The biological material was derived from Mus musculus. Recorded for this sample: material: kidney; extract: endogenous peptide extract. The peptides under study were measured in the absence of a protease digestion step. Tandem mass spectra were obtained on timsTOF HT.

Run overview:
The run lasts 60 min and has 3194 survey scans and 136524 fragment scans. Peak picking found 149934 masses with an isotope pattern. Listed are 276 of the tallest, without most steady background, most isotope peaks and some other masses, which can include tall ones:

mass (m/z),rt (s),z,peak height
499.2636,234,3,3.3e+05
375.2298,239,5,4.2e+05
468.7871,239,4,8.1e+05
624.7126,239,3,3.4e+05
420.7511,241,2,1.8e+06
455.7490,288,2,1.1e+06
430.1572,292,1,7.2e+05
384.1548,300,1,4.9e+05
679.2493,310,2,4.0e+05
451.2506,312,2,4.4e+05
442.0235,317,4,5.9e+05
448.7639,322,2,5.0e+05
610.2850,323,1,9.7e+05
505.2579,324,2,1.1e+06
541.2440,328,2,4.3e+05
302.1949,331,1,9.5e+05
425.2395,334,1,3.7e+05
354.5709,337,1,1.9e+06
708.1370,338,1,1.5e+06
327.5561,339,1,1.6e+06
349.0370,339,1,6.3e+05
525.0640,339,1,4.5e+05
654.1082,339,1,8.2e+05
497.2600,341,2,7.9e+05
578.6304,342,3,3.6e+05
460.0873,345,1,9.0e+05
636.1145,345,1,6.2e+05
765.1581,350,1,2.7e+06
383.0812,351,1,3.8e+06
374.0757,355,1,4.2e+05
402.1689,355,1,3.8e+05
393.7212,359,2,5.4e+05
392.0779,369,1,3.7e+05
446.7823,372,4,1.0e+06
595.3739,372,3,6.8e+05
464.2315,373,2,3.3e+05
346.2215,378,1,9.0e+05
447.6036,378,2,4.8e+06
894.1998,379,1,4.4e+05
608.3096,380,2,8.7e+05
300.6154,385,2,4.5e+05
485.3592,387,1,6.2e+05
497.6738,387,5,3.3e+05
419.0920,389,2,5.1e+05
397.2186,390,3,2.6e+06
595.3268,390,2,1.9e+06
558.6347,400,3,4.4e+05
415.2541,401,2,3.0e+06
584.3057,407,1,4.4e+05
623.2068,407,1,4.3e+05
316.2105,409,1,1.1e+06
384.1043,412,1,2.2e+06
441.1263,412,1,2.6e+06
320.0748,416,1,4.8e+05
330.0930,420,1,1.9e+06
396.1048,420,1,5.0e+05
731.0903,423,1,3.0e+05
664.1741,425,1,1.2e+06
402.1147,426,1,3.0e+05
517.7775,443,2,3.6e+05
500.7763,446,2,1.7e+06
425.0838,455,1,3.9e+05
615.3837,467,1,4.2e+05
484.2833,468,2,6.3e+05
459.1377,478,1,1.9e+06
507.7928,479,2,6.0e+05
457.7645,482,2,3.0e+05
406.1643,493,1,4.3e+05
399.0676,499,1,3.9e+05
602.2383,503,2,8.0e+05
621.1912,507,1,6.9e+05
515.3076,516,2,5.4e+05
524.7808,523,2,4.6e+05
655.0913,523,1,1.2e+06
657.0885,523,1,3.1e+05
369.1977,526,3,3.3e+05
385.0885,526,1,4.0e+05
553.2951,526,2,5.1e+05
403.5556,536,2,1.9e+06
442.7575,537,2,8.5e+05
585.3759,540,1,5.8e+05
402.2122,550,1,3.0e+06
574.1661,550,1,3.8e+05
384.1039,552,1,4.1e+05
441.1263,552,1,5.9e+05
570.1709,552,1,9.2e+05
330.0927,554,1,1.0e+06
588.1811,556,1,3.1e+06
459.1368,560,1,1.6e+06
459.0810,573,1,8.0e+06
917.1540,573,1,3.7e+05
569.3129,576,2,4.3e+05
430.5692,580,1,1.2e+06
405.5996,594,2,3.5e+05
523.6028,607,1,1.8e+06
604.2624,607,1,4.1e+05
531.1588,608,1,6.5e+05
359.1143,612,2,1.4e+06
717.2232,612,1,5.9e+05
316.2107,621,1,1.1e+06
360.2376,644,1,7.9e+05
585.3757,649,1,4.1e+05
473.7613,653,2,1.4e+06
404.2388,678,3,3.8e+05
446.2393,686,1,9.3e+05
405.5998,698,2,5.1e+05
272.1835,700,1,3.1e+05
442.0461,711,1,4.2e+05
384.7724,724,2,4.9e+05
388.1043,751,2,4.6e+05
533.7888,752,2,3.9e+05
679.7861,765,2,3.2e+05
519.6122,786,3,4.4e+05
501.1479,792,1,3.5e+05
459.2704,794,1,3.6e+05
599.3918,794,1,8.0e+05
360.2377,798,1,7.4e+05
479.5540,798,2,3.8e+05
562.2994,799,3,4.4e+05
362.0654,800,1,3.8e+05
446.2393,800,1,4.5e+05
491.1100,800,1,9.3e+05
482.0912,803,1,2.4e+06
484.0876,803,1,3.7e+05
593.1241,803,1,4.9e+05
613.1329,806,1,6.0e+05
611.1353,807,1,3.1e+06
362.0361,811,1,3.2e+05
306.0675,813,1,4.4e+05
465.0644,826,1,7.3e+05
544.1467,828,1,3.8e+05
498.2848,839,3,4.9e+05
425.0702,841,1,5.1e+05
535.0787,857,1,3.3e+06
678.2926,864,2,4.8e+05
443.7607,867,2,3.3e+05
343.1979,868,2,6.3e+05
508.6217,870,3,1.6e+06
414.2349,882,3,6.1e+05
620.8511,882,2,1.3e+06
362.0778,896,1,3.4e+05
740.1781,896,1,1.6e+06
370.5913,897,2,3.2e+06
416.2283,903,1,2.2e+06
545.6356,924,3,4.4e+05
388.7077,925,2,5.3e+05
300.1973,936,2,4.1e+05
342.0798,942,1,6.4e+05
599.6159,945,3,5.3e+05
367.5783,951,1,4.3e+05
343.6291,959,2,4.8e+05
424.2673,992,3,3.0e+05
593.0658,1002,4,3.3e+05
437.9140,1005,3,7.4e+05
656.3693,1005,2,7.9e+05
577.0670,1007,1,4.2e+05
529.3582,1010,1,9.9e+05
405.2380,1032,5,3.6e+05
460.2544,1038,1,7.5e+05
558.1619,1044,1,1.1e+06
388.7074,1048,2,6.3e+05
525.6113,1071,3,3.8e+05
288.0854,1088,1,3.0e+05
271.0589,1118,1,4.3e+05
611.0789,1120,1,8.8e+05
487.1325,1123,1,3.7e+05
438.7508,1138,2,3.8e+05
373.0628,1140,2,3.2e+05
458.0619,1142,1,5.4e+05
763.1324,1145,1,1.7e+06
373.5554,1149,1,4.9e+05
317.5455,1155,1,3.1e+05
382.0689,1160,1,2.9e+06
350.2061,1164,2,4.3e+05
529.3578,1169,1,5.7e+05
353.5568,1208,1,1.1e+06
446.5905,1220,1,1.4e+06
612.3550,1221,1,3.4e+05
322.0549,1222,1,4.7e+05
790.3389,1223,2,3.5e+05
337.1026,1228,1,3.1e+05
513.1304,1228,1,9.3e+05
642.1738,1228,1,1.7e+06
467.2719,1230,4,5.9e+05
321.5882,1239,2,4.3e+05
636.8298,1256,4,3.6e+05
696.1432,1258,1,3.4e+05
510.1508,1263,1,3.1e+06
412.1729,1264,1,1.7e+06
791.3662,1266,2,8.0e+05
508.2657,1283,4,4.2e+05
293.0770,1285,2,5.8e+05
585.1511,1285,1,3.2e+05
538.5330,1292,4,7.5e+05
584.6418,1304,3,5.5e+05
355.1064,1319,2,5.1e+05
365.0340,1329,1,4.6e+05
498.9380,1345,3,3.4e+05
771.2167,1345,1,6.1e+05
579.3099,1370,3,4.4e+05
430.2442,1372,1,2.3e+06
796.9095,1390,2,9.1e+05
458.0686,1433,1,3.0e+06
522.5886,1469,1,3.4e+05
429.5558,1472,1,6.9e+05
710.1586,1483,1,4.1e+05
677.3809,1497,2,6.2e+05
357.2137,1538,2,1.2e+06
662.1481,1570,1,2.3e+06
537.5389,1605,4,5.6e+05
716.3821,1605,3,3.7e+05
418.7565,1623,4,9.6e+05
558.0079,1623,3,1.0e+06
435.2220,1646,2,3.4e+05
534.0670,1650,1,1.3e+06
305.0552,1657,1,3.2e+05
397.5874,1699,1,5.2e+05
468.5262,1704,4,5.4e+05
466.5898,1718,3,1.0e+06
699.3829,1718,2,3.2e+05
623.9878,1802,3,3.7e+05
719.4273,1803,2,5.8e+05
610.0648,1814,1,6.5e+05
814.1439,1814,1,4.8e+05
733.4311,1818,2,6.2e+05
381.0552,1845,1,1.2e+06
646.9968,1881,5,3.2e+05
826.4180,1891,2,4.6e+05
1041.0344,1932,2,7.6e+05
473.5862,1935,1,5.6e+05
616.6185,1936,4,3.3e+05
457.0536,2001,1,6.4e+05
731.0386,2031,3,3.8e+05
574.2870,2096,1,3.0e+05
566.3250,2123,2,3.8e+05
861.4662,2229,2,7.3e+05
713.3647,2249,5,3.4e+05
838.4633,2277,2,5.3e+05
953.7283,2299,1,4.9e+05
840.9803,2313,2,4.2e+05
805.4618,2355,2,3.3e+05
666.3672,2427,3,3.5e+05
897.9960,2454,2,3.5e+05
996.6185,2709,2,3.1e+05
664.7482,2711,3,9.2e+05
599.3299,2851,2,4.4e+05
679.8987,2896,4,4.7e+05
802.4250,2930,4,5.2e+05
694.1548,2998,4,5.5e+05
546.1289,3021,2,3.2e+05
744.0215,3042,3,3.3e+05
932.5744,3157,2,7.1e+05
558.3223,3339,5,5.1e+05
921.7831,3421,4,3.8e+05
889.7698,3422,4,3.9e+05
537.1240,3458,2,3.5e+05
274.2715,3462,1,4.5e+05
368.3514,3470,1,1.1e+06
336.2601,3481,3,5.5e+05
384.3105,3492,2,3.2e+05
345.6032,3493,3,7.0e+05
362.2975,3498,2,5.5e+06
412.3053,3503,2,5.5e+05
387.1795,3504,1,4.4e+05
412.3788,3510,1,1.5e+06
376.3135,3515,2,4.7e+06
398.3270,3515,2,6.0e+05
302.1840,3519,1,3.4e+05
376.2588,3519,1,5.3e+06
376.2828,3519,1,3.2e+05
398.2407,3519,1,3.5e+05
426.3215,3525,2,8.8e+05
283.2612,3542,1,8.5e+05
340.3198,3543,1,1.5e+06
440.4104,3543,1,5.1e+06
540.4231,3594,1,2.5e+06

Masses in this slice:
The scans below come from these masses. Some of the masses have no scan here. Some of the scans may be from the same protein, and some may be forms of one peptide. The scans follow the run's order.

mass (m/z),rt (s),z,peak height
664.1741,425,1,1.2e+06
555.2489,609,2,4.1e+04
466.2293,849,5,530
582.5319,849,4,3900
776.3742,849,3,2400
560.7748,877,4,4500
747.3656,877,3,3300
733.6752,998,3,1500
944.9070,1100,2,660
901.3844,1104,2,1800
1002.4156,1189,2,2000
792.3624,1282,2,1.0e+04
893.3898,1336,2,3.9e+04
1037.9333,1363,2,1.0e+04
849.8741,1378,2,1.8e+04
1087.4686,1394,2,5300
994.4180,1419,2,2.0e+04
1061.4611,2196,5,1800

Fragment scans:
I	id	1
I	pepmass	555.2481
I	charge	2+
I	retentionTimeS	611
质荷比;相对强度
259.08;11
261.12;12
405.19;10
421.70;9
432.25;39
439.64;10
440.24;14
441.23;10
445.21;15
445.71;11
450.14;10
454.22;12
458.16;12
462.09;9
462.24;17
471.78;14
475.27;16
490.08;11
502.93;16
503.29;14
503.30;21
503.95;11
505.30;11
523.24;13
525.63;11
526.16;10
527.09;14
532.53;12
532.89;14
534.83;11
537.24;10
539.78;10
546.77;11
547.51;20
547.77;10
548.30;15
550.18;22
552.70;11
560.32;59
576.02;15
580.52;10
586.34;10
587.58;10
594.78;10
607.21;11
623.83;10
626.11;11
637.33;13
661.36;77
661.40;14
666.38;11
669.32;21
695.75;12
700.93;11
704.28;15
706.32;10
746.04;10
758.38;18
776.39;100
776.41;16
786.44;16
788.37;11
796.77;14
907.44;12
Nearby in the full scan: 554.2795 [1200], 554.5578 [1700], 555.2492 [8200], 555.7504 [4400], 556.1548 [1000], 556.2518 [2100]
Annotated peaks: 432.25 -> y_4, 503.30 -> y_5 +A, 560.32 -> y_6 +G, 661.36 -> y_7 +T, 776.39 -> y_8 +D, 907.44 -> y_9 +M, 454.22 -> y_9++, 550.18 -> b_5, 607.21 -> b_6 +G, 758.38 -> y_8-H2O, 445.21 -> y_9-H2O++, 445.71 -> y_9-NH3++
Proposed sequence: DSMDTGAGSIR, almost certain, 99%

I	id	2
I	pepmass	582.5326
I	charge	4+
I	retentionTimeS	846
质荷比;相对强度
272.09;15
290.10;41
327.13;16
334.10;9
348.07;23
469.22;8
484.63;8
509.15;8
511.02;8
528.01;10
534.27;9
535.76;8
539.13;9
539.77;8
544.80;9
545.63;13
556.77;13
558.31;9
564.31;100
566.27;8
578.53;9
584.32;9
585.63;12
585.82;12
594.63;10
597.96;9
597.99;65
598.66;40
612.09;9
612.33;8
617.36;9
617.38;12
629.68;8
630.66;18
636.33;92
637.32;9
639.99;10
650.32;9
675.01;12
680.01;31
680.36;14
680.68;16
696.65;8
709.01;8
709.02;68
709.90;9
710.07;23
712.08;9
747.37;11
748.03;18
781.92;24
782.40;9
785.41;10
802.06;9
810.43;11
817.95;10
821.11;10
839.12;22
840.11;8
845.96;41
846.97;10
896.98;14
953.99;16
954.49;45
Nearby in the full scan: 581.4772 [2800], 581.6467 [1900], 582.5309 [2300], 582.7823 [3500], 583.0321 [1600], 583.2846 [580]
Annotated peaks: 617.38 -> y_5, 709.90 -> y_13++, 781.92 -> y_15++ +GS, 845.96 -> y_17++ +GA, 564.31 -> y_17+++, 597.99 -> y_18+++ +T, 953.99 -> y_19++ +D, 636.33 -> y_19+++, 680.01 -> y_20+++ +M, 709.02 -> y_21+++ +S, 747.37 -> y_22+++ +D, 290.10 -> b_3 +SDS, 272.09 -> b_3-H2O
Proposed sequence: SDSMDTGAGSIREAGGAFGKREK, highly likely, 90%

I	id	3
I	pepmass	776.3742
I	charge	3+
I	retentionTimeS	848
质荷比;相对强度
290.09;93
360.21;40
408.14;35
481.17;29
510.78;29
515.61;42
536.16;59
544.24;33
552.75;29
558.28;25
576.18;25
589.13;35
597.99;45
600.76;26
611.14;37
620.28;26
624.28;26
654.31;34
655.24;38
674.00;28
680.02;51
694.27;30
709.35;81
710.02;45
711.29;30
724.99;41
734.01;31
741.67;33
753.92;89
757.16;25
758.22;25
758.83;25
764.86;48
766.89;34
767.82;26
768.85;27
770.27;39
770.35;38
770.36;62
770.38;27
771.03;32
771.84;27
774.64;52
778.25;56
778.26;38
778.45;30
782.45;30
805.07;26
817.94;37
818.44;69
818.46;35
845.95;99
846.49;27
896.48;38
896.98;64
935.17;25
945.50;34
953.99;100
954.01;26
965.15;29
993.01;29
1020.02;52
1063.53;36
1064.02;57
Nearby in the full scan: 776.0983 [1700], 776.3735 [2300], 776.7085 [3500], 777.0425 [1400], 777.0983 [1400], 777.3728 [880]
The same neutral mass as scan 2, at another charge and at about the same time. Shared peaks include scan 2's b_3, y_17++ and y_19++.
Annotated peaks: 510.78 -> y_10++, 845.95 -> y_17++, 896.48 -> y_18++ +T, 953.99 -> y_19++ +D, 290.09 -> b_3 +SDS, 536.16 -> b_5 +MD, 818.44 -> y_7-NH3, 770.36 -> prec-H2O+++
Proposed sequence: SDSMDTGAGSIREAGGAFGKREK, about even, 60%; alternatively none of these, about even, 40%

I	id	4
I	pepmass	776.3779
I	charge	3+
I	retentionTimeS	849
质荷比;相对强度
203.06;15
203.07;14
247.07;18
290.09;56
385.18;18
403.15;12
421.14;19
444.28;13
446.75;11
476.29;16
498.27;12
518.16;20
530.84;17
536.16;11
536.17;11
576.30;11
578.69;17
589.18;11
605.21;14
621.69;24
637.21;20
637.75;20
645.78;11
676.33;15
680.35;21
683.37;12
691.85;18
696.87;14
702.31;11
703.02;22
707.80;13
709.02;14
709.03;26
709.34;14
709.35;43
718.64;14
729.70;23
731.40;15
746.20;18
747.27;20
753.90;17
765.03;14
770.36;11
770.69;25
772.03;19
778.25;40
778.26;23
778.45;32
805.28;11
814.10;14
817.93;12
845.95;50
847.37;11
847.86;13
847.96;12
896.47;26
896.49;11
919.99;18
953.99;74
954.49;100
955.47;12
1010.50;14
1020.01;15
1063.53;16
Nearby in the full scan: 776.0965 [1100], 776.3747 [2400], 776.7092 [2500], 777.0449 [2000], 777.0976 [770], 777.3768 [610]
The same neutral mass as scan 2, in a different charge state and at about the same time. The peaks in common include scan 2's b_3, y_17++, y_19++ and y_21+++.
Annotated peaks: 446.75 -> y_8++, 845.95 -> y_17++, 896.47 -> y_18++ +T, 953.99 -> y_19++ +D, 709.02 -> y_21+++ +SM, 203.07 -> b_2 +SD, 290.09 -> b_3 +S, 421.14 -> b_4 +M, 536.17 -> b_5 +D, 637.21 -> b_6 +T, 1010.50 -> y_20-H2O++, 518.16 -> b_5-H2O, 747.27 -> b_8-H2O, 645.78 -> b_13-NH3++, 847.37 -> b_18-NH3++, 770.36 -> prec-H2O+++, 770.69 -> prec-NH3+++, 954.49 -> y_19++ isotope
Proposed sequence: SDSMDTGAGSIREAGGAFGKREK, highly likely, 90%

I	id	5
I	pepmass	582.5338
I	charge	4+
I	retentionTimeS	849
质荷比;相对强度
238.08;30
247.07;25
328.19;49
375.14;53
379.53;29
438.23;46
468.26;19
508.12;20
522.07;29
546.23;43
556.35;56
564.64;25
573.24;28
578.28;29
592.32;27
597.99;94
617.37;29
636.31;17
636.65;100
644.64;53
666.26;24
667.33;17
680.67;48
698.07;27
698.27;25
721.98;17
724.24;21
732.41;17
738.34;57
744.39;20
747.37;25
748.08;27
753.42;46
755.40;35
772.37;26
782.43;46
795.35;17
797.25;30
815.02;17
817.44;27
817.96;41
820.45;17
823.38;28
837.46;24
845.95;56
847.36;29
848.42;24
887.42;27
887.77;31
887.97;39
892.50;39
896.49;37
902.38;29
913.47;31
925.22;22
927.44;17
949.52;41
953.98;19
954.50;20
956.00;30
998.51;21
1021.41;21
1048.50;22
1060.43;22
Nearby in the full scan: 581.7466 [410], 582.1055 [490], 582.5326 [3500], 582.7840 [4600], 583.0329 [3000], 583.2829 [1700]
The same precursor as scan 2 and at about the same time. The peaks in common include scan 2's y_5, y_17++, y_18+++, y_19++ and y_22+++.
Annotated peaks: 617.37 -> y_5, 892.50 -> y_8 +GAF, 949.52 -> y_9 +G, 753.42 -> y_14++, 817.44 -> y_16++ +AG, 845.95 -> y_17++ +G, 896.49 -> y_18++ +T, 597.99 -> y_18+++, 953.98 -> y_19++ +D, 747.37 -> y_22+++ +DSM, 438.23 -> y_8-NH3++, 744.39 -> y_14-H2O++, 837.46 -> y_17-NH3++, 887.97 -> y_18-NH3++, 847.36 -> b_18-NH3++, 578.28 -> prec-NH3++++
Proposed sequence: SDSMDTGAGSIREAGGAFGKREK, highly likely, 90%

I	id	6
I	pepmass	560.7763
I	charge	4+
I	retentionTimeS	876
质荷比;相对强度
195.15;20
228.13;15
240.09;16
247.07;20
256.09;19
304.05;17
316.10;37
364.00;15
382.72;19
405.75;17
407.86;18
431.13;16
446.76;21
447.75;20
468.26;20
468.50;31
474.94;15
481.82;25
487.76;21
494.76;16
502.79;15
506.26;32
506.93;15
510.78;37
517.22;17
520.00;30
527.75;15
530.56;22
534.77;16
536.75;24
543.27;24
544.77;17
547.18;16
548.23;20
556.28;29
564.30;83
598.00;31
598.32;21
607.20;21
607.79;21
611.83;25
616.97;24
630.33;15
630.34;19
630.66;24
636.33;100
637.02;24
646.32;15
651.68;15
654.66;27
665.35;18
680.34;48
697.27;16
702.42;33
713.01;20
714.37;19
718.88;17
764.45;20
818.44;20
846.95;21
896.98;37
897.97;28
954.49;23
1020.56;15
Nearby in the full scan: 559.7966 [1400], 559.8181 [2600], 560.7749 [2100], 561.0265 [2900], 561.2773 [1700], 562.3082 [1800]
Annotated peaks: 764.45 -> y_6, 382.72 -> y_6++, 446.76 -> y_8++ +GA, 1020.56 -> y_10 +AG, 510.78 -> y_10++, 564.30 -> y_17+++, 636.33 -> y_19+++ +DT, 607.20 -> b_6, 818.44 -> y_7-NH3, 316.10 -> b_3-H2O, 431.13 -> b_4-H2O, 556.28 -> prec-H2O++++
Proposed sequence: DSMDTGAGSIREAGGAFGKREK, highly likely, 90%

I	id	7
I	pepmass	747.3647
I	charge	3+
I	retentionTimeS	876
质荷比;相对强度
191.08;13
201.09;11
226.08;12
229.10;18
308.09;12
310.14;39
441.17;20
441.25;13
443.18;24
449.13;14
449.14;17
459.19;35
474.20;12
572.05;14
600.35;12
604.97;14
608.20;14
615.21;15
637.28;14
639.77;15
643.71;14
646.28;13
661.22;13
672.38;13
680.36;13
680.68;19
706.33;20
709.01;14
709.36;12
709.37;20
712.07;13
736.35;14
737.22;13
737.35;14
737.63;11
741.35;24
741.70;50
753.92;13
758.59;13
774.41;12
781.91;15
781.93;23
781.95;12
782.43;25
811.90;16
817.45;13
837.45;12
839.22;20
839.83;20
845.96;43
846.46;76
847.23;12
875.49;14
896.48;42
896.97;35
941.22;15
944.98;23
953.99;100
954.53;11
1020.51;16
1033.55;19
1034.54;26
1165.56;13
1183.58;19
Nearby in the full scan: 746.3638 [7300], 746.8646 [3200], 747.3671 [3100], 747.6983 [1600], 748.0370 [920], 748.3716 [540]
Relative to scan 2, this peptide measures about 87.03 Da lighter. Shared peaks include scan 2's y_15++, y_17++ and y_19++.
Annotated peaks: 781.93 -> y_15++, 817.45 -> y_16++ +A, 845.96 -> y_17++ +G, 896.48 -> y_18++ +T, 953.99 -> y_19++ +D, 449.13 -> b_4, 646.28 -> b_13++, 600.35 -> y_5-NH3, 875.49 -> y_8-NH3, 837.45 -> y_17-NH3++, 944.98 -> y_19-H2O++, 637.28 -> b_13-H2O++, 741.35 -> prec-H2O+++, 741.70 -> prec-NH3+++, 782.43 -> y_15++ isotope, 846.46 -> y_17++ isotope
Proposed sequence: DSMDTGAGSIREAGGAFGKREK, highly likely, 90%

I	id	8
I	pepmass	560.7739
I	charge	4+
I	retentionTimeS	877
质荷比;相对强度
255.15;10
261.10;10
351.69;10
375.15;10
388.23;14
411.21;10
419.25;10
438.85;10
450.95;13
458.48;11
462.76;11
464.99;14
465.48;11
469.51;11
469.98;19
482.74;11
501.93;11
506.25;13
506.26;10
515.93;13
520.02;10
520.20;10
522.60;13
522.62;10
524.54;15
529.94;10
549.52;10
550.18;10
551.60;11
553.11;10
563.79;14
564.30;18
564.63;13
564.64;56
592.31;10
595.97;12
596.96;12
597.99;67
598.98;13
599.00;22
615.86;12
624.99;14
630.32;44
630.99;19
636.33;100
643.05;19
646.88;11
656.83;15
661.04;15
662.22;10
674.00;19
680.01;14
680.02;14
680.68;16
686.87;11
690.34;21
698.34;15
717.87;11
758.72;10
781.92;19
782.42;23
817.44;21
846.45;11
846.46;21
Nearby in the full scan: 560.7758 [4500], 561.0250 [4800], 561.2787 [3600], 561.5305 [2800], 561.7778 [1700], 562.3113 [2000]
Against scan 2, this peptide measures about 87.03 Da lighter. Recurring here: scan 2's y_15++, y_17+++, y_18+++, y_19+++ and y_20+++.
Annotated peaks: 781.92 -> y_15++, 817.44 -> y_16++ +A, 564.30 -> y_17+++ +G, 597.99 -> y_18+++ +T, 636.33 -> y_19+++ +D, 680.01 -> y_20+++ +M, 550.18 -> b_5, 782.42 -> y_15++ isotope
Proposed sequence: DSMDTGAGSIREAGGAFGKREK, highly likely, 90%

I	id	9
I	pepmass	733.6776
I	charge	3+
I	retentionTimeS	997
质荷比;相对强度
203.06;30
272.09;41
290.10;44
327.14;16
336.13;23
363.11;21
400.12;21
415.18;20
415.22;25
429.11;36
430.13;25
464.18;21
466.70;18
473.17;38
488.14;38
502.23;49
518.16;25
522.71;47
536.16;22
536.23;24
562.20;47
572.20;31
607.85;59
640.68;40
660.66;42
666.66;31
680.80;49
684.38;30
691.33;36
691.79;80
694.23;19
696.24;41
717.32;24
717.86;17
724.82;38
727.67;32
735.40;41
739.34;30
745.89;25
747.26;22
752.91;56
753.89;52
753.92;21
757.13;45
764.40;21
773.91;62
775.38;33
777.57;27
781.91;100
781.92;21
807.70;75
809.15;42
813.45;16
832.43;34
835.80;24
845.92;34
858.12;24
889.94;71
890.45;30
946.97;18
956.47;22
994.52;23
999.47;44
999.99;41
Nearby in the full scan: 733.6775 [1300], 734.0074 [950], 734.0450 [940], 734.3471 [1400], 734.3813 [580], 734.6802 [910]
Against scan 2, the neutral mass is about 128.09 Da lighter. Shared peaks include scan 2's b_3. Moved by the same mass, divided by the ion's charge: scan 2's y_15++ to 717.86 (y_14++ here), y_17++ to 781.91 (y_16++ here), y_19++ to 889.94 (y_18++ here).
Annotated peaks: 764.40 -> y_7, 717.86 -> y_14++, 781.91 -> y_16++ +GA, 832.43 -> y_17++ +T, 889.94 -> y_18++ +D, 203.06 -> b_2 +SD, 290.10 -> b_3 +S, 536.16 -> b_5 +MD, 694.23 -> b_7 +TG, 415.22 -> y_3-NH3, 272.09 -> b_3-H2O, 518.16 -> b_5-H2O, 747.26 -> b_8-H2O, 680.80 -> b_14-H2O++, 727.67 -> prec-H2O+++
Proposed sequence: SDSMDTGAGSIREAGGAFGKRE, highly likely, 90%

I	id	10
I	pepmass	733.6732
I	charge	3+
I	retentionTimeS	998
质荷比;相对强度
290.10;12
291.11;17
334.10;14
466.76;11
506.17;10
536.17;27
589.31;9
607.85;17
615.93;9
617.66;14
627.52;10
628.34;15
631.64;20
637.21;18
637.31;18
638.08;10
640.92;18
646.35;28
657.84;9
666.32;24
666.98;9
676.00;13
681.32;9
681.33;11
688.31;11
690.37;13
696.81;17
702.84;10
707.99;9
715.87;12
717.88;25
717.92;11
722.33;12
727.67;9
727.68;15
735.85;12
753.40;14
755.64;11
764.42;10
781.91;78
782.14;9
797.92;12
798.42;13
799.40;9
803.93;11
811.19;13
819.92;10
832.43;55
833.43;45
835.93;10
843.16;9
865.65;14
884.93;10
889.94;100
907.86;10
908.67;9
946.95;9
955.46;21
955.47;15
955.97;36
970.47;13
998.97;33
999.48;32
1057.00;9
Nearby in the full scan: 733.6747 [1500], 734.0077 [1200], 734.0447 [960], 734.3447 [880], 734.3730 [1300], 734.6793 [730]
Same precursor as scan 9 and at about the same time. Shared peaks include scan 9's b_3, b_5, y_16++, y_17++ and y_18++.
Annotated peaks: 589.31 -> y_11++, 717.88 -> y_14++ +GSI, 753.40 -> y_15++ +A, 781.91 -> y_16++ +G, 832.43 -> y_17++ +T, 889.94 -> y_18++ +D, 955.46 -> y_19++ +M, 637.31 -> y_19+++, 998.97 -> y_20++ +S, 290.10 -> b_3 +SDS, 536.17 -> b_5 +MD, 637.21 -> b_6 +T, 946.95 -> y_19-NH3++, 727.67 -> prec-H2O+++, 955.97 -> y_19++ isotope
Proposed sequence: SDSMDTGAGSIREAGGAFGKRE, highly likely, 90%

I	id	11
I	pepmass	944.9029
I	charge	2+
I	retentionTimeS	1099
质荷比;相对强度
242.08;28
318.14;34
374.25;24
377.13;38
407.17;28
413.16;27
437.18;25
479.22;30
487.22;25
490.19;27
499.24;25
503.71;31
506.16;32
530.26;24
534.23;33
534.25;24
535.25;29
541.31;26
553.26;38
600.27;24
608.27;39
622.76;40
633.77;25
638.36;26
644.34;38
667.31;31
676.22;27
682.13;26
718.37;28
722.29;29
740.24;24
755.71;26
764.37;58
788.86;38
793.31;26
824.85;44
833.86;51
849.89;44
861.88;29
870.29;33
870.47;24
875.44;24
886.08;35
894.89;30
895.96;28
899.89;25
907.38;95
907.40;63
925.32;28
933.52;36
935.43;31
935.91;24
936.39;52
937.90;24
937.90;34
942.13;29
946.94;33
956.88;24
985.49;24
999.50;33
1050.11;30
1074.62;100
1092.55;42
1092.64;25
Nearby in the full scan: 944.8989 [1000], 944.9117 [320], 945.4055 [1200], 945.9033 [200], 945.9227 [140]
Annotated peaks: 479.22 -> y_6, 608.27 -> y_7 +E, 764.37 -> y_8 +R, 1092.55 -> y_12, 377.13 -> b_4, 740.24 -> b_7 +M[Oxidation]DT, 925.32 -> b_10 +GAG, 833.86 -> b_18++, 907.38 -> b_19++ +F, 506.16 -> b_5-H2O, 824.85 -> b_18-H2O++, 935.91 -> prec-H2O++, 936.39 -> prec-NH3++
Proposed sequence: SSDSM[Oxidation]DTGAGSIREAGGAFG, highly likely, 90%

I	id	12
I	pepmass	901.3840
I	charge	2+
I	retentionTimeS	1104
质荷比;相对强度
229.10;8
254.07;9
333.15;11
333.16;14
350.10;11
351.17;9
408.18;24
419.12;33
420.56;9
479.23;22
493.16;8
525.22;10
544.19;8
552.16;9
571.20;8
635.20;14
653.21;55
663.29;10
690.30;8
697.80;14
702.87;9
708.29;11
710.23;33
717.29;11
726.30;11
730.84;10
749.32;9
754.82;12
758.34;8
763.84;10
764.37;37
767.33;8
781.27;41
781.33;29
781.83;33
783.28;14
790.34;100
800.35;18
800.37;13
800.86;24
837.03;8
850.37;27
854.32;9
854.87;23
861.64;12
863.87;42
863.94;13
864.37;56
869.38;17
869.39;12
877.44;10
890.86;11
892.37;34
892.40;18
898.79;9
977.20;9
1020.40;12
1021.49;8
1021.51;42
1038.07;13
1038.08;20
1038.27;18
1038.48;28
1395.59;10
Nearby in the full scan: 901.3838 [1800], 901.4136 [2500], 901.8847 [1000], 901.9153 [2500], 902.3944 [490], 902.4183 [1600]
Relative to scan 11, the neutral mass is about 87.04 Da lighter. The peaks in common include that scan's y_8. Shifted by that mass, divided by the ion's charge: that scan's b_7 to 653.21 (b_6 here), b_18++ to 790.34 (b_17++ here), b_19++ to 863.87 (b_18++ here).
Annotated peaks: 351.17 -> y_4, 408.18 -> y_5 +G, 479.23 -> y_6 +A, 764.37 -> y_8 +RE, 877.44 -> y_9 +I, 1021.51 -> y_11 +GS, 800.35 -> y_17++, 552.16 -> b_5, 653.21 -> b_6 +T, 710.23 -> b_7 +G, 781.27 -> b_8 +A, 697.80 -> b_14++, 726.30 -> b_15++ +G, 754.82 -> b_16++ +G, 790.34 -> b_17++ +A, 863.87 -> b_18++ +F, 333.15 -> y_4-H2O, 419.12 -> b_4-H2O, 635.20 -> b_6-H2O, 1020.40 -> b_11-H2O, 717.29 -> b_15-H2O++, 781.33 -> b_17-H2O++, 781.83 -> b_17-NH3++, 854.87 -> b_18-H2O++, 869.39 -> prec-CH4SO++, 892.37 -> prec-H2O++, 350.10 -> int DSM[Oxidation], 800.86 -> y_17++ isotope, 864.37 -> b_18++ isotope
Proposed sequence: SDSM[Oxidation]DTGAGSIREAGGAFG, almost certain, 99%

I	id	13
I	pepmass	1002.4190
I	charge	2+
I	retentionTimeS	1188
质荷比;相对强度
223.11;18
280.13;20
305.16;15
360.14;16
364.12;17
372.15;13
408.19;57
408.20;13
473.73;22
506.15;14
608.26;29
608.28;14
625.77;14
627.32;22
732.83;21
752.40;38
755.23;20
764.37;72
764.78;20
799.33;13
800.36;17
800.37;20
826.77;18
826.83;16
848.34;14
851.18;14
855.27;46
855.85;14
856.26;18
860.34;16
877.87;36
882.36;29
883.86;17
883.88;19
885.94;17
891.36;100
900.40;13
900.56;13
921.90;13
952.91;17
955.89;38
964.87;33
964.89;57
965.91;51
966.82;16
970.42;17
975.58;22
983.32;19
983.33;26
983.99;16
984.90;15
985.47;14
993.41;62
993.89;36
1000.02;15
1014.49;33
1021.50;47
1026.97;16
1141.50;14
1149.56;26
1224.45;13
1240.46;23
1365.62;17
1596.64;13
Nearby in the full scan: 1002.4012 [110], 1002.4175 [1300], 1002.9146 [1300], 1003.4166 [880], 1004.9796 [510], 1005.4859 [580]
Relative to scan 11, the neutral mass is about 115.03 Da heavier. Shared peaks include scan 11's y_7 and y_8. Shifted by that mass, divided by the ion's charge: that scan's b_7 to 855.27 (b_8 here), b_18++ to 891.36 (b_19++ here), b_19++ to 964.89 (b_20++ here).
Annotated peaks: 223.11 -> y_2 +FG, 408.19 -> y_5 +GGA, 608.26 -> y_7 +EA, 764.37 -> y_8 +R, 1021.50 -> y_11 +GSI, 1149.56 -> y_13 +GA, 1365.62 -> y_15 +DT, 800.36 -> y_17++ +SM[Oxidation], 855.27 -> b_8, 983.33 -> b_10 +GA, 1240.46 -> b_13 +GSI, 1596.64 -> b_16 +REA, 855.85 -> b_18++ +GG, 891.36 -> b_19++ +A, 964.89 -> b_20++ +F, 882.36 -> b_19-H2O++, 955.89 -> b_20-H2O++, 970.42 -> prec-CH4SO++, 993.41 -> prec-H2O++, 993.89 -> prec-NH3++, 364.12 -> int M[Oxidation]DT
Proposed sequence: DSSDSM[Oxidation]DTGAGSIREAGGAFG, almost certain, 99%

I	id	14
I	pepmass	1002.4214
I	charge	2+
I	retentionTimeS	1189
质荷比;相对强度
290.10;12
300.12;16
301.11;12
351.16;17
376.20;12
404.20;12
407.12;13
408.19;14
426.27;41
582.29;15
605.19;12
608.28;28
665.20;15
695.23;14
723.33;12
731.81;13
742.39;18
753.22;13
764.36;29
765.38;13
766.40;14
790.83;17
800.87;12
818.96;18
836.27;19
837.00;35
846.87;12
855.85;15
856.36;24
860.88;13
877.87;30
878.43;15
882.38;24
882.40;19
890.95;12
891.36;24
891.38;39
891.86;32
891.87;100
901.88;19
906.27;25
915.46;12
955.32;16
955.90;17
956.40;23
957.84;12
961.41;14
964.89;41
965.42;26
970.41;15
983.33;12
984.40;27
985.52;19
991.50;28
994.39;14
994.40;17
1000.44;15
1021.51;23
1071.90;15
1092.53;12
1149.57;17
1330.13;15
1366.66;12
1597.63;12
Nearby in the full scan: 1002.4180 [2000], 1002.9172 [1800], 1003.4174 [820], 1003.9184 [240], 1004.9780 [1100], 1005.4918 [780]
Same precursor as scan 13 and at about the same time. The peaks in common include scan 13's b_18++, b_19++, b_20++, y_5, y_7, y_8, y_11 and y_13.
Annotated peaks: 351.16 -> y_4, 408.19 -> y_5 +G, 608.28 -> y_7 +EA, 764.36 -> y_8 +R, 1021.51 -> y_11 +GSI, 1092.53 -> y_12 +A, 1149.57 -> y_13 +G, 290.10 -> b_3 +DSS, 983.33 -> b_10, 855.85 -> b_18++, 891.36 -> b_19++ +A, 964.89 -> b_20++ +F, 882.38 -> b_19-H2O++, 955.90 -> b_20-H2O++, 956.40 -> b_20-NH3++, 970.41 -> prec-CH4SO++, 891.86 -> b_19++ isotope
Proposed sequence: DSSDSM[Oxidation]DTGAGSIREAGGAFG, almost certain, 99%

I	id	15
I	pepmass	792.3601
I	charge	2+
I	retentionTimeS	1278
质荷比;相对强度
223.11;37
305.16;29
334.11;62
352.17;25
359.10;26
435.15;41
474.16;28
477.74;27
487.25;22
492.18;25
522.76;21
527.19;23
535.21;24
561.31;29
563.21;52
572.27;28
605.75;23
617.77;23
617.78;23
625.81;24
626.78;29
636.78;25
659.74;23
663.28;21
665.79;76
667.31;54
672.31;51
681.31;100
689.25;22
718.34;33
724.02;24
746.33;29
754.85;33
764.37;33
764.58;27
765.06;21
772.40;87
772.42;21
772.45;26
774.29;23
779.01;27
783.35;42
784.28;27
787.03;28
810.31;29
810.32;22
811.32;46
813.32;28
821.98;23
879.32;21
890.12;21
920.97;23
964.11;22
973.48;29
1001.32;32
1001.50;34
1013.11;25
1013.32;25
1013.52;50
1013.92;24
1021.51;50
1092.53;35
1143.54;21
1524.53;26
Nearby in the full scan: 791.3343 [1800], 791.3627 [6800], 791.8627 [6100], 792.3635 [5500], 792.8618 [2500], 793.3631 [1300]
Against scan 12, the neutral mass is about 218.05 Da lighter. The peaks in common include that scan's y_8 and y_11. Moved by the same mass, divided by the ion's charge: scan 12's b_5 to 334.11 (b_3 here), b_6 to 435.15 (b_4 here), b_7 to 492.18 (b_5 here), b_8 to 563.21 (b_6 here), b_17++ to 681.31 (b_15++ here).
Annotated peaks: 223.11 -> y_2 +FG, 764.37 -> y_8, 1021.51 -> y_11 +GSI, 1092.53 -> y_12 +A, 625.81 -> y_14++ +TG, 334.11 -> b_3 +SMD, 435.15 -> b_4 +T, 492.18 -> b_5 +G, 563.21 -> b_6 +A, 681.31 -> b_15++, 754.85 -> b_16++ +F, 474.16 -> b_5-H2O, 689.25 -> b_8-H2O, 636.78 -> b_14-H2O++, 672.31 -> b_15-H2O++, 746.33 -> b_16-NH3++, 783.35 -> prec-H2O++
Proposed sequence: SMDTGAGSIREAGGAFG, highly likely, 90%

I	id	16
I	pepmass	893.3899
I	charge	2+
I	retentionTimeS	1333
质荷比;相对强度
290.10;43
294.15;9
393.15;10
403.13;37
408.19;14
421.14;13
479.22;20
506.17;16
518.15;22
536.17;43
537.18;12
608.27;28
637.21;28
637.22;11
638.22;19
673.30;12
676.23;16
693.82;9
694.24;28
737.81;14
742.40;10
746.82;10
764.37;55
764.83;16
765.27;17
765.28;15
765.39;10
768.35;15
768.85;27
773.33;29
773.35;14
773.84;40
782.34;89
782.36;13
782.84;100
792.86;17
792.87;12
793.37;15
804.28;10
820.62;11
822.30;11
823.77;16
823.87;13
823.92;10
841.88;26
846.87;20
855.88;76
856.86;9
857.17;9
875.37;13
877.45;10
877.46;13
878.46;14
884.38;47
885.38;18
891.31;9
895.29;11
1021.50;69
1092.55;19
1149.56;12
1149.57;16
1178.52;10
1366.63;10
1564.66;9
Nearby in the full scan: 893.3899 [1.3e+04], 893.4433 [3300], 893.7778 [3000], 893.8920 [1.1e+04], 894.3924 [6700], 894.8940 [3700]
Compared with scan 12, this peptide measures about 15.99 Da lighter. Recurring here: that scan's y_5, y_6, y_8, y_9 and y_11. Shifted by that mass, divided by the ion's charge: that scan's b_5 to 536.17, b_6 to 637.21, b_7 to 694.24, b_8 to 765.28, b_16++ to 746.82.
Annotated peaks: 294.15 -> y_3 +AFG, 408.19 -> y_5 +GG, 479.22 -> y_6 +A, 608.27 -> y_7 +E, 764.37 -> y_8 +R, 877.45 -> y_9 +I, 1021.50 -> y_11 +GS, 1092.55 -> y_12 +A, 1149.57 -> y_13 +G, 290.10 -> b_3 +SDS, 421.14 -> b_4 +M, 536.17 -> b_5 +D, 637.21 -> b_6 +T, 694.24 -> b_7 +G, 765.28 -> b_8 +A, 822.30 -> b_9 +G, 1178.52 -> b_12 +SIR, 746.82 -> b_16++, 782.34 -> b_17++ +A, 855.88 -> b_18++ +F, 403.13 -> b_4-H2O, 518.15 -> b_5-H2O, 676.23 -> b_7-H2O, 804.28 -> b_9-H2O, 891.31 -> b_10-H2O, 737.81 -> b_16-H2O++, 773.33 -> b_17-H2O++, 773.84 -> b_17-NH3++, 846.87 -> b_18-H2O++, 393.15 -> a_4, 884.38 -> prec-H2O++, 782.84 -> b_17++ isotope
Proposed sequence: SDSMDTGAGSIREAGGAFG, almost certain, 99%

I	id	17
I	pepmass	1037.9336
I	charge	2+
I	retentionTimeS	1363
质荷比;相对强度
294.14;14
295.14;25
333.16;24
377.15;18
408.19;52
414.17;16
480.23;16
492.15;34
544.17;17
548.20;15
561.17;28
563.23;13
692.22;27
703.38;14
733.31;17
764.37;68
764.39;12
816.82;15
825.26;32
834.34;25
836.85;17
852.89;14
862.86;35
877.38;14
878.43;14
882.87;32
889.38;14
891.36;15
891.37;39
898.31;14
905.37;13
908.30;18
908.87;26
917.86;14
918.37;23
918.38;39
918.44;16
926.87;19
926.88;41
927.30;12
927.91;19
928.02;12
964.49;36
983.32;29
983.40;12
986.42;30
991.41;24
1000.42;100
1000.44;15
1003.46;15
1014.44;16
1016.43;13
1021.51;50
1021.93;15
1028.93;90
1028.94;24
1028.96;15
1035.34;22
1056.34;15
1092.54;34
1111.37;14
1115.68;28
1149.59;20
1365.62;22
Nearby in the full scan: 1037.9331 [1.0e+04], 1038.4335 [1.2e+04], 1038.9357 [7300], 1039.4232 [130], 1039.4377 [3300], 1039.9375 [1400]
Compared with scan 16, this peptide measures about 289.09 Da heavier. Recurring here: that scan's y_5, y_8, y_11 and y_12. Shifted by that mass, divided by the ion's charge: scan 16's b_5 to 825.26 (b_8 here), b_7 to 983.32 (b_10 here), b_9 to 1111.37 (b_12 here), b_16++ to 891.37 (b_19++ here), b_17++ to 926.88 (b_20++ here).
Annotated peaks: 408.19 -> y_5, 764.37 -> y_8 +REA, 964.49 -> y_10 +SI, 1021.51 -> y_11 +G, 1092.54 -> y_12 +A, 1365.62 -> y_15 +DTG, 492.15 -> b_5, 825.26 -> b_8 +SMD, 983.32 -> b_10 +TG, 1111.37 -> b_12 +AG, 834.34 -> b_17++, 862.86 -> b_18++ +G, 891.37 -> b_19++ +G, 926.88 -> b_20++ +A, 1000.42 -> b_21++ +F, 333.16 -> y_4-H2O, 927.91 -> y_20-H2O++, 561.17 -> b_6-H2O, 692.22 -> b_7-H2O, 908.30 -> b_9-H2O, 918.37 -> b_20-NH3++, 991.41 -> b_21-H2O++, 1028.93 -> prec-H2O++
Proposed sequence: SDSSDSMDTGAGSIREAGGAFG, almost certain, 99%

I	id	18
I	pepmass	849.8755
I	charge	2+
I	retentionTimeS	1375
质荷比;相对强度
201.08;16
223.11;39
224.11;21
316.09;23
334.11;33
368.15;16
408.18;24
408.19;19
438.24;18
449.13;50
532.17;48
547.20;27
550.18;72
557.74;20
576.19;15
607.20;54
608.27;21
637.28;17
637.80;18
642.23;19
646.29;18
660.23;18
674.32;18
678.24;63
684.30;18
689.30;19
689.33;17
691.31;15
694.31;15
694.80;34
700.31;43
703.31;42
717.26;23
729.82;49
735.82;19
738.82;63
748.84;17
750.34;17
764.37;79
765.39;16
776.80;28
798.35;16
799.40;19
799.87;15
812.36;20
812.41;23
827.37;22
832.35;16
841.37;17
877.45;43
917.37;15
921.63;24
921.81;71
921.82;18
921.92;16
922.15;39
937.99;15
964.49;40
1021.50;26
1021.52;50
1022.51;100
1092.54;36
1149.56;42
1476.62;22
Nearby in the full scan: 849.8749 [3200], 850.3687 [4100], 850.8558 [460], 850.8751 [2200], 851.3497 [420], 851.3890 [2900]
Compared with scan 16, the neutral mass is about 87.03 Da lighter. Shared peaks include scan 16's y_5, y_7, y_8, y_9, y_11, y_12 and y_13. Shifted by that mass: scan 16's b_4 to 334.11 (b_3 here), b_5 to 449.13 (b_4 here), b_6 to 550.18 (b_5 here), b_7 to 607.20 (b_6 here), b_8 to 678.24 (b_7 here).
Annotated peaks: 223.11 -> y_2 +FG, 408.19 -> y_5 +GGA, 608.27 -> y_7 +EA, 764.37 -> y_8 +R, 877.45 -> y_9 +I, 964.49 -> y_10 +S, 1021.50 -> y_11 +G, 1092.54 -> y_12 +A, 1149.56 -> y_13 +G, 748.84 -> y_16++ +MDT, 334.11 -> b_3 +DSM, 449.13 -> b_4 +D, 550.18 -> b_5 +T, 607.20 -> b_6 +G, 678.24 -> b_7 +A, 646.29 -> b_13++, 703.31 -> b_15++ +GG, 1476.62 -> b_16 +A, 738.82 -> b_16++, 812.36 -> b_17++ +F, 674.32 -> y_15-H2O++, 316.09 -> b_3-H2O, 532.17 -> b_5-H2O, 660.23 -> b_7-H2O, 717.26 -> b_8-H2O, 917.37 -> b_10-H2O, 637.28 -> b_13-H2O++, 694.31 -> b_15-H2O++, 694.80 -> b_15-NH3++, 729.82 -> b_16-H2O++, 841.37 -> prec-NH3++
Proposed sequence: DSMDTGAGSIREAGGAFG, almost certain, 99%

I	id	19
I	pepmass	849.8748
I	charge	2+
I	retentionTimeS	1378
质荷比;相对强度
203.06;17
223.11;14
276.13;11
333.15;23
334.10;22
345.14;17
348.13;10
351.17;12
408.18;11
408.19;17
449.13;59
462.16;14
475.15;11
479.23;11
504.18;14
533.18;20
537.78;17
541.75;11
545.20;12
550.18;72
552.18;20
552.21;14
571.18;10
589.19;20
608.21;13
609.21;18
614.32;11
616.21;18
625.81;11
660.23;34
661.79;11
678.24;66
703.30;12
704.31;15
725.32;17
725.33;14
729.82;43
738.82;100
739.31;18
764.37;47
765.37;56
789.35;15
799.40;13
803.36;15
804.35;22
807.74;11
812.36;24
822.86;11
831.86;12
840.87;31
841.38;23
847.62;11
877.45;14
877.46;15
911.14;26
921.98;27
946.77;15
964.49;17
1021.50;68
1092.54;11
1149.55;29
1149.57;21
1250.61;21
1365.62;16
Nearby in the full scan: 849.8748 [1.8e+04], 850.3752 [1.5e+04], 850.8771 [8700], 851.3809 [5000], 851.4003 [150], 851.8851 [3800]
Same precursor as scan 18 and at about the same time. Recurring here: scan 18's y_2, y_5, y_8, y_9, y_10, y_11, y_12 and y_13.
Annotated peaks: 223.11 -> y_2 +FG, 351.17 -> y_4 +GA, 408.18 -> y_5 +G, 479.23 -> y_6 +A, 764.37 -> y_8 +RE, 877.46 -> y_9 +I, 964.49 -> y_10 +S, 1021.50 -> y_11 +G, 1092.54 -> y_12 +A, 1149.57 -> y_13 +G, 1250.61 -> y_14 +T, 625.81 -> y_14++, 1365.62 -> y_15 +D, 334.10 -> b_3 +DSM, 449.13 -> b_4 +D, 550.18 -> b_5 +T, 678.24 -> b_7 +GA, 703.30 -> b_15++, 738.82 -> b_16++ +A, 812.36 -> b_17++ +F, 333.15 -> y_4-H2O, 589.19 -> b_6-H2O, 660.23 -> b_7-H2O, 729.82 -> b_16-H2O++, 803.36 -> b_17-H2O++, 840.87 -> prec-H2O++
Proposed sequence: DSMDTGAGSIREAGGAFG, almost certain, 99%

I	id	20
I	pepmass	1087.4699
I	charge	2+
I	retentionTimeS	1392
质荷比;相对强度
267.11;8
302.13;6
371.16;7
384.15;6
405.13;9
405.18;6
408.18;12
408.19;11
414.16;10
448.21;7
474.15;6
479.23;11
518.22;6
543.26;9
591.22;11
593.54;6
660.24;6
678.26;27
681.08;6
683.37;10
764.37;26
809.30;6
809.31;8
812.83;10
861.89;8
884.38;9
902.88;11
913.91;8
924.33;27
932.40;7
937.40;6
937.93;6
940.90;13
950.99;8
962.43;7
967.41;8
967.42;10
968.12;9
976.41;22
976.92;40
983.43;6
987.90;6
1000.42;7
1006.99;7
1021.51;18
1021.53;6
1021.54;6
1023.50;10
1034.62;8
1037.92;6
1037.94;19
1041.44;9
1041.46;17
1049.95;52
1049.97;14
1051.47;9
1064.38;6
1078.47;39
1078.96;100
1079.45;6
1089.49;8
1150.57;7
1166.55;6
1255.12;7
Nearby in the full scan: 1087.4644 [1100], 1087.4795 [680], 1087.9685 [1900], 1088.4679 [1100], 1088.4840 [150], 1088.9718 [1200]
Relative to scan 17, the neutral mass is about 99.07 Da heavier. Recurring here: scan 17's y_5, y_8 and y_11. Shifted by that mass, divided by the ion's charge: that scan's b_5 to 591.22 (b_6 here), b_8 to 924.33 (b_9 here), b_19++ to 940.90 (b_20++ here), b_20++ to 976.41 (b_21++ here), b_21++ to 1049.95 (b_22++ here).
Annotated peaks: 408.18 -> y_5, 479.23 -> y_6 +A, 764.37 -> y_8 +RE, 1021.51 -> y_11 +GSI, 1037.94 -> y_22++, 302.13 -> b_3 +VSD, 591.22 -> b_6 +SSD, 678.26 -> b_7 +S, 809.30 -> b_8 +M, 924.33 -> b_9 +D, 940.90 -> b_20++, 976.41 -> b_21++ +A, 1049.95 -> b_22++ +F, 884.38 -> y_19-H2O++, 371.16 -> b_4-H2O, 660.24 -> b_7-H2O, 1064.38 -> b_11-H2O, 932.40 -> b_20-NH3++, 967.41 -> b_21-H2O++, 1041.44 -> b_22-NH3++, 1078.47 -> prec-H2O++, 1078.96 -> prec-NH3++, 405.13 -> int DSSD, 976.92 -> b_21++ isotope
Proposed sequence: VSDSSDSMDTGAGSIREAGGAFG, almost certain, 99%

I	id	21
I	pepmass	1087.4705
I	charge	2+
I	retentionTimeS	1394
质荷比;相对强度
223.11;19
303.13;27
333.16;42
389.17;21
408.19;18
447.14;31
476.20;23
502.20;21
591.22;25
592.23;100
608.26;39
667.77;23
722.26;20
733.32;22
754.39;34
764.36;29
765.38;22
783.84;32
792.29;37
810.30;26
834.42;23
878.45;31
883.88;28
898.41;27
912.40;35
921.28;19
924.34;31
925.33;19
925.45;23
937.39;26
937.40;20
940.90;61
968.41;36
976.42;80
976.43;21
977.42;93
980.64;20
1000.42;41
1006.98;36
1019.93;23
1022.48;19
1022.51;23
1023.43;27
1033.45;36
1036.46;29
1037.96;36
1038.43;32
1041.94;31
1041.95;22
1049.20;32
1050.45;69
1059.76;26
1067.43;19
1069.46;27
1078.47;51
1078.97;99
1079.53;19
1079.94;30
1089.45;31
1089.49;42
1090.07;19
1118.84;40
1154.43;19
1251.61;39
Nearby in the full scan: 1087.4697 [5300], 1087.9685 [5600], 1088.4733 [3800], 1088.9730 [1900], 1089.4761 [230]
Same precursor as scan 20 and at about the same time. The peaks in common include that scan's b_6, b_20++, b_21++, y_5 and y_8.
Annotated peaks: 223.11 -> y_2 +FG, 408.19 -> y_5 +GGA, 608.26 -> y_7 +EA, 764.36 -> y_8 +R, 389.17 -> b_4, 476.20 -> b_5 +S, 591.22 -> b_6 +D, 783.84 -> b_16++, 883.88 -> b_18++ +EA, 912.40 -> b_19++ +G, 940.90 -> b_20++ +G, 976.42 -> b_21++ +A, 333.16 -> y_4-H2O, 1078.47 -> prec-H2O++, 1078.97 -> prec-NH3++
Proposed sequence: VSDSSDSMDTGAGSIREAGGAFG, highly likely, 90%

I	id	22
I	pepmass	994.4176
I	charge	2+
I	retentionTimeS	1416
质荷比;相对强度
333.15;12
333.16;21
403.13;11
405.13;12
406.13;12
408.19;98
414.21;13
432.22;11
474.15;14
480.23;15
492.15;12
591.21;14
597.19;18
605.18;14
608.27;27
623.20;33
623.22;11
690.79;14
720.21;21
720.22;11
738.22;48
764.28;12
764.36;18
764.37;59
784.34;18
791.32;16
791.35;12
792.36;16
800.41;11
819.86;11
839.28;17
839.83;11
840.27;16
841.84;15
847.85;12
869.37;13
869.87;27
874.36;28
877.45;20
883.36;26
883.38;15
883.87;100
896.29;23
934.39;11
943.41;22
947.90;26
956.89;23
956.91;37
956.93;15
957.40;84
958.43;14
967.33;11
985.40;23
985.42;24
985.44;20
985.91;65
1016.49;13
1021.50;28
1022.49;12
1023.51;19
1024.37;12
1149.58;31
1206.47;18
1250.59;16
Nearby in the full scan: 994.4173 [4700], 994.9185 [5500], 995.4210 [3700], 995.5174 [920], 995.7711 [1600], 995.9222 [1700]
Relative to scan 13, the neutral mass is about 16.00 Da lighter. The peaks in common include that scan's y_5, y_7, y_8, y_11 and y_13. Shifted by that mass, divided by the ion's charge: scan 13's b_8 to 839.28, b_10 to 967.33, b_18++ to 847.85, b_19++ to 883.36, b_20++ to 956.89.
Annotated peaks: 408.19 -> y_5, 608.27 -> y_7 +EA, 764.37 -> y_8 +R, 877.45 -> y_9 +I, 1021.50 -> y_11 +GS, 1149.58 -> y_13 +GA, 1250.59 -> y_14 +T, 792.36 -> y_17++ +SMD, 405.13 -> b_4, 492.15 -> b_5 +S, 623.20 -> b_6 +M, 738.22 -> b_7 +D, 839.28 -> b_8 +T, 896.29 -> b_9 +G, 967.33 -> b_10 +A, 1024.37 -> b_11 +G, 690.79 -> b_14++ +SIR, 847.85 -> b_18++, 883.36 -> b_19++ +A, 956.89 -> b_20++ +F, 333.16 -> y_4-H2O, 474.15 -> b_5-H2O, 605.18 -> b_6-H2O, 720.21 -> b_7-H2O, 1206.47 -> b_13-H2O, 874.36 -> b_19-H2O++, 947.90 -> b_20-H2O++, 985.42 -> prec-H2O++, 985.91 -> prec-NH3++
Proposed sequence: DSSDSMDTGAGSIREAGGAFG, almost certain, 99%

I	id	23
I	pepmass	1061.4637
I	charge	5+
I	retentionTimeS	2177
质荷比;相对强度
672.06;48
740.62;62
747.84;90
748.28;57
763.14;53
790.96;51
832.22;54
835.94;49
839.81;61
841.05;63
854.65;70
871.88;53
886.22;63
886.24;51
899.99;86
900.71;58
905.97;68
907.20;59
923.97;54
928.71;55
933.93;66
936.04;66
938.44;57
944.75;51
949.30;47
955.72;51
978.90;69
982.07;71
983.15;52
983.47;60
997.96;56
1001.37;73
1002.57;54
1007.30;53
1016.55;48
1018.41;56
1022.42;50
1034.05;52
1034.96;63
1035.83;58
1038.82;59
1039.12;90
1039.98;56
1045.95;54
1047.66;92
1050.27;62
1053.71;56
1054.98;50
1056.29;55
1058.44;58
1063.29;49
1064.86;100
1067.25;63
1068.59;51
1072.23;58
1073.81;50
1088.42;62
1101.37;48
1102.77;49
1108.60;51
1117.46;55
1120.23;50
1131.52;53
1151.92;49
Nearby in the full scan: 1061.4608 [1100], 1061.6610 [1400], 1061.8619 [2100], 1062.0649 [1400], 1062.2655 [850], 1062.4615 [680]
Annotated peaks: -
Proposed sequence: unidentified

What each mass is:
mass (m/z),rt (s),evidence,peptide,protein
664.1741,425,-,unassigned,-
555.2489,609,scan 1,DSMDTGAGSIR,Atp5if1
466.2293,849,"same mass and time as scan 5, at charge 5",SDSMDTGAGSIREAGGAFGKREK,Atp5if1
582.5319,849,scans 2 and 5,SDSMDTGAGSIREAGGAFGKREK,Atp5if1
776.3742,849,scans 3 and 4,SDSMDTGAGSIREAGGAFGKREK,Atp5if1
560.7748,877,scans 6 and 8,DSMDTGAGSIREAGGAFGKREK,Atp5if1
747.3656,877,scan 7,DSMDTGAGSIREAGGAFGKREK,Atp5if1
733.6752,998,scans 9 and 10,SDSMDTGAGSIREAGGAFGKRE,Atp5if1
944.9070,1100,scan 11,SSDSM[Oxidation]DTGAGSIREAGGAFG,Atp5if1
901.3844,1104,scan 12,SDSM[Oxidation]DTGAGSIREAGGAFG,Atp5if1
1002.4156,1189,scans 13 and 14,DSSDSM[Oxidation]DTGAGSIREAGGAFG,Atp5if1
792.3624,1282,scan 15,SMDTGAGSIREAGGAFG,Atp5if1
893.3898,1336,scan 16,SDSMDTGAGSIREAGGAFG,Atp5if1
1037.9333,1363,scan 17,SDSSDSMDTGAGSIREAGGAFG,Atp5if1
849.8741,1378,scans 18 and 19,DSMDTGAGSIREAGGAFG,Atp5if1
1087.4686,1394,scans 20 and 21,VSDSSDSMDTGAGSIREAGGAFG,Atp5if1
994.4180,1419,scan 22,DSSDSMDTGAGSIREAGGAFG,Atp5if1
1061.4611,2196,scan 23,unassigned,-

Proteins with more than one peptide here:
- Scans 1, 2, 4, 5, 6, 7, 8, 9, 10, 11, 12, 13, 14, 15, 16, 17, 18, 19, 20, 21 and 22: 11 peptides of ATPase inhibitor, mitochondrial (Atp5if1, O35143). These scans cover residues 26-52 of its 106 residues. Scan 3 may belong here too.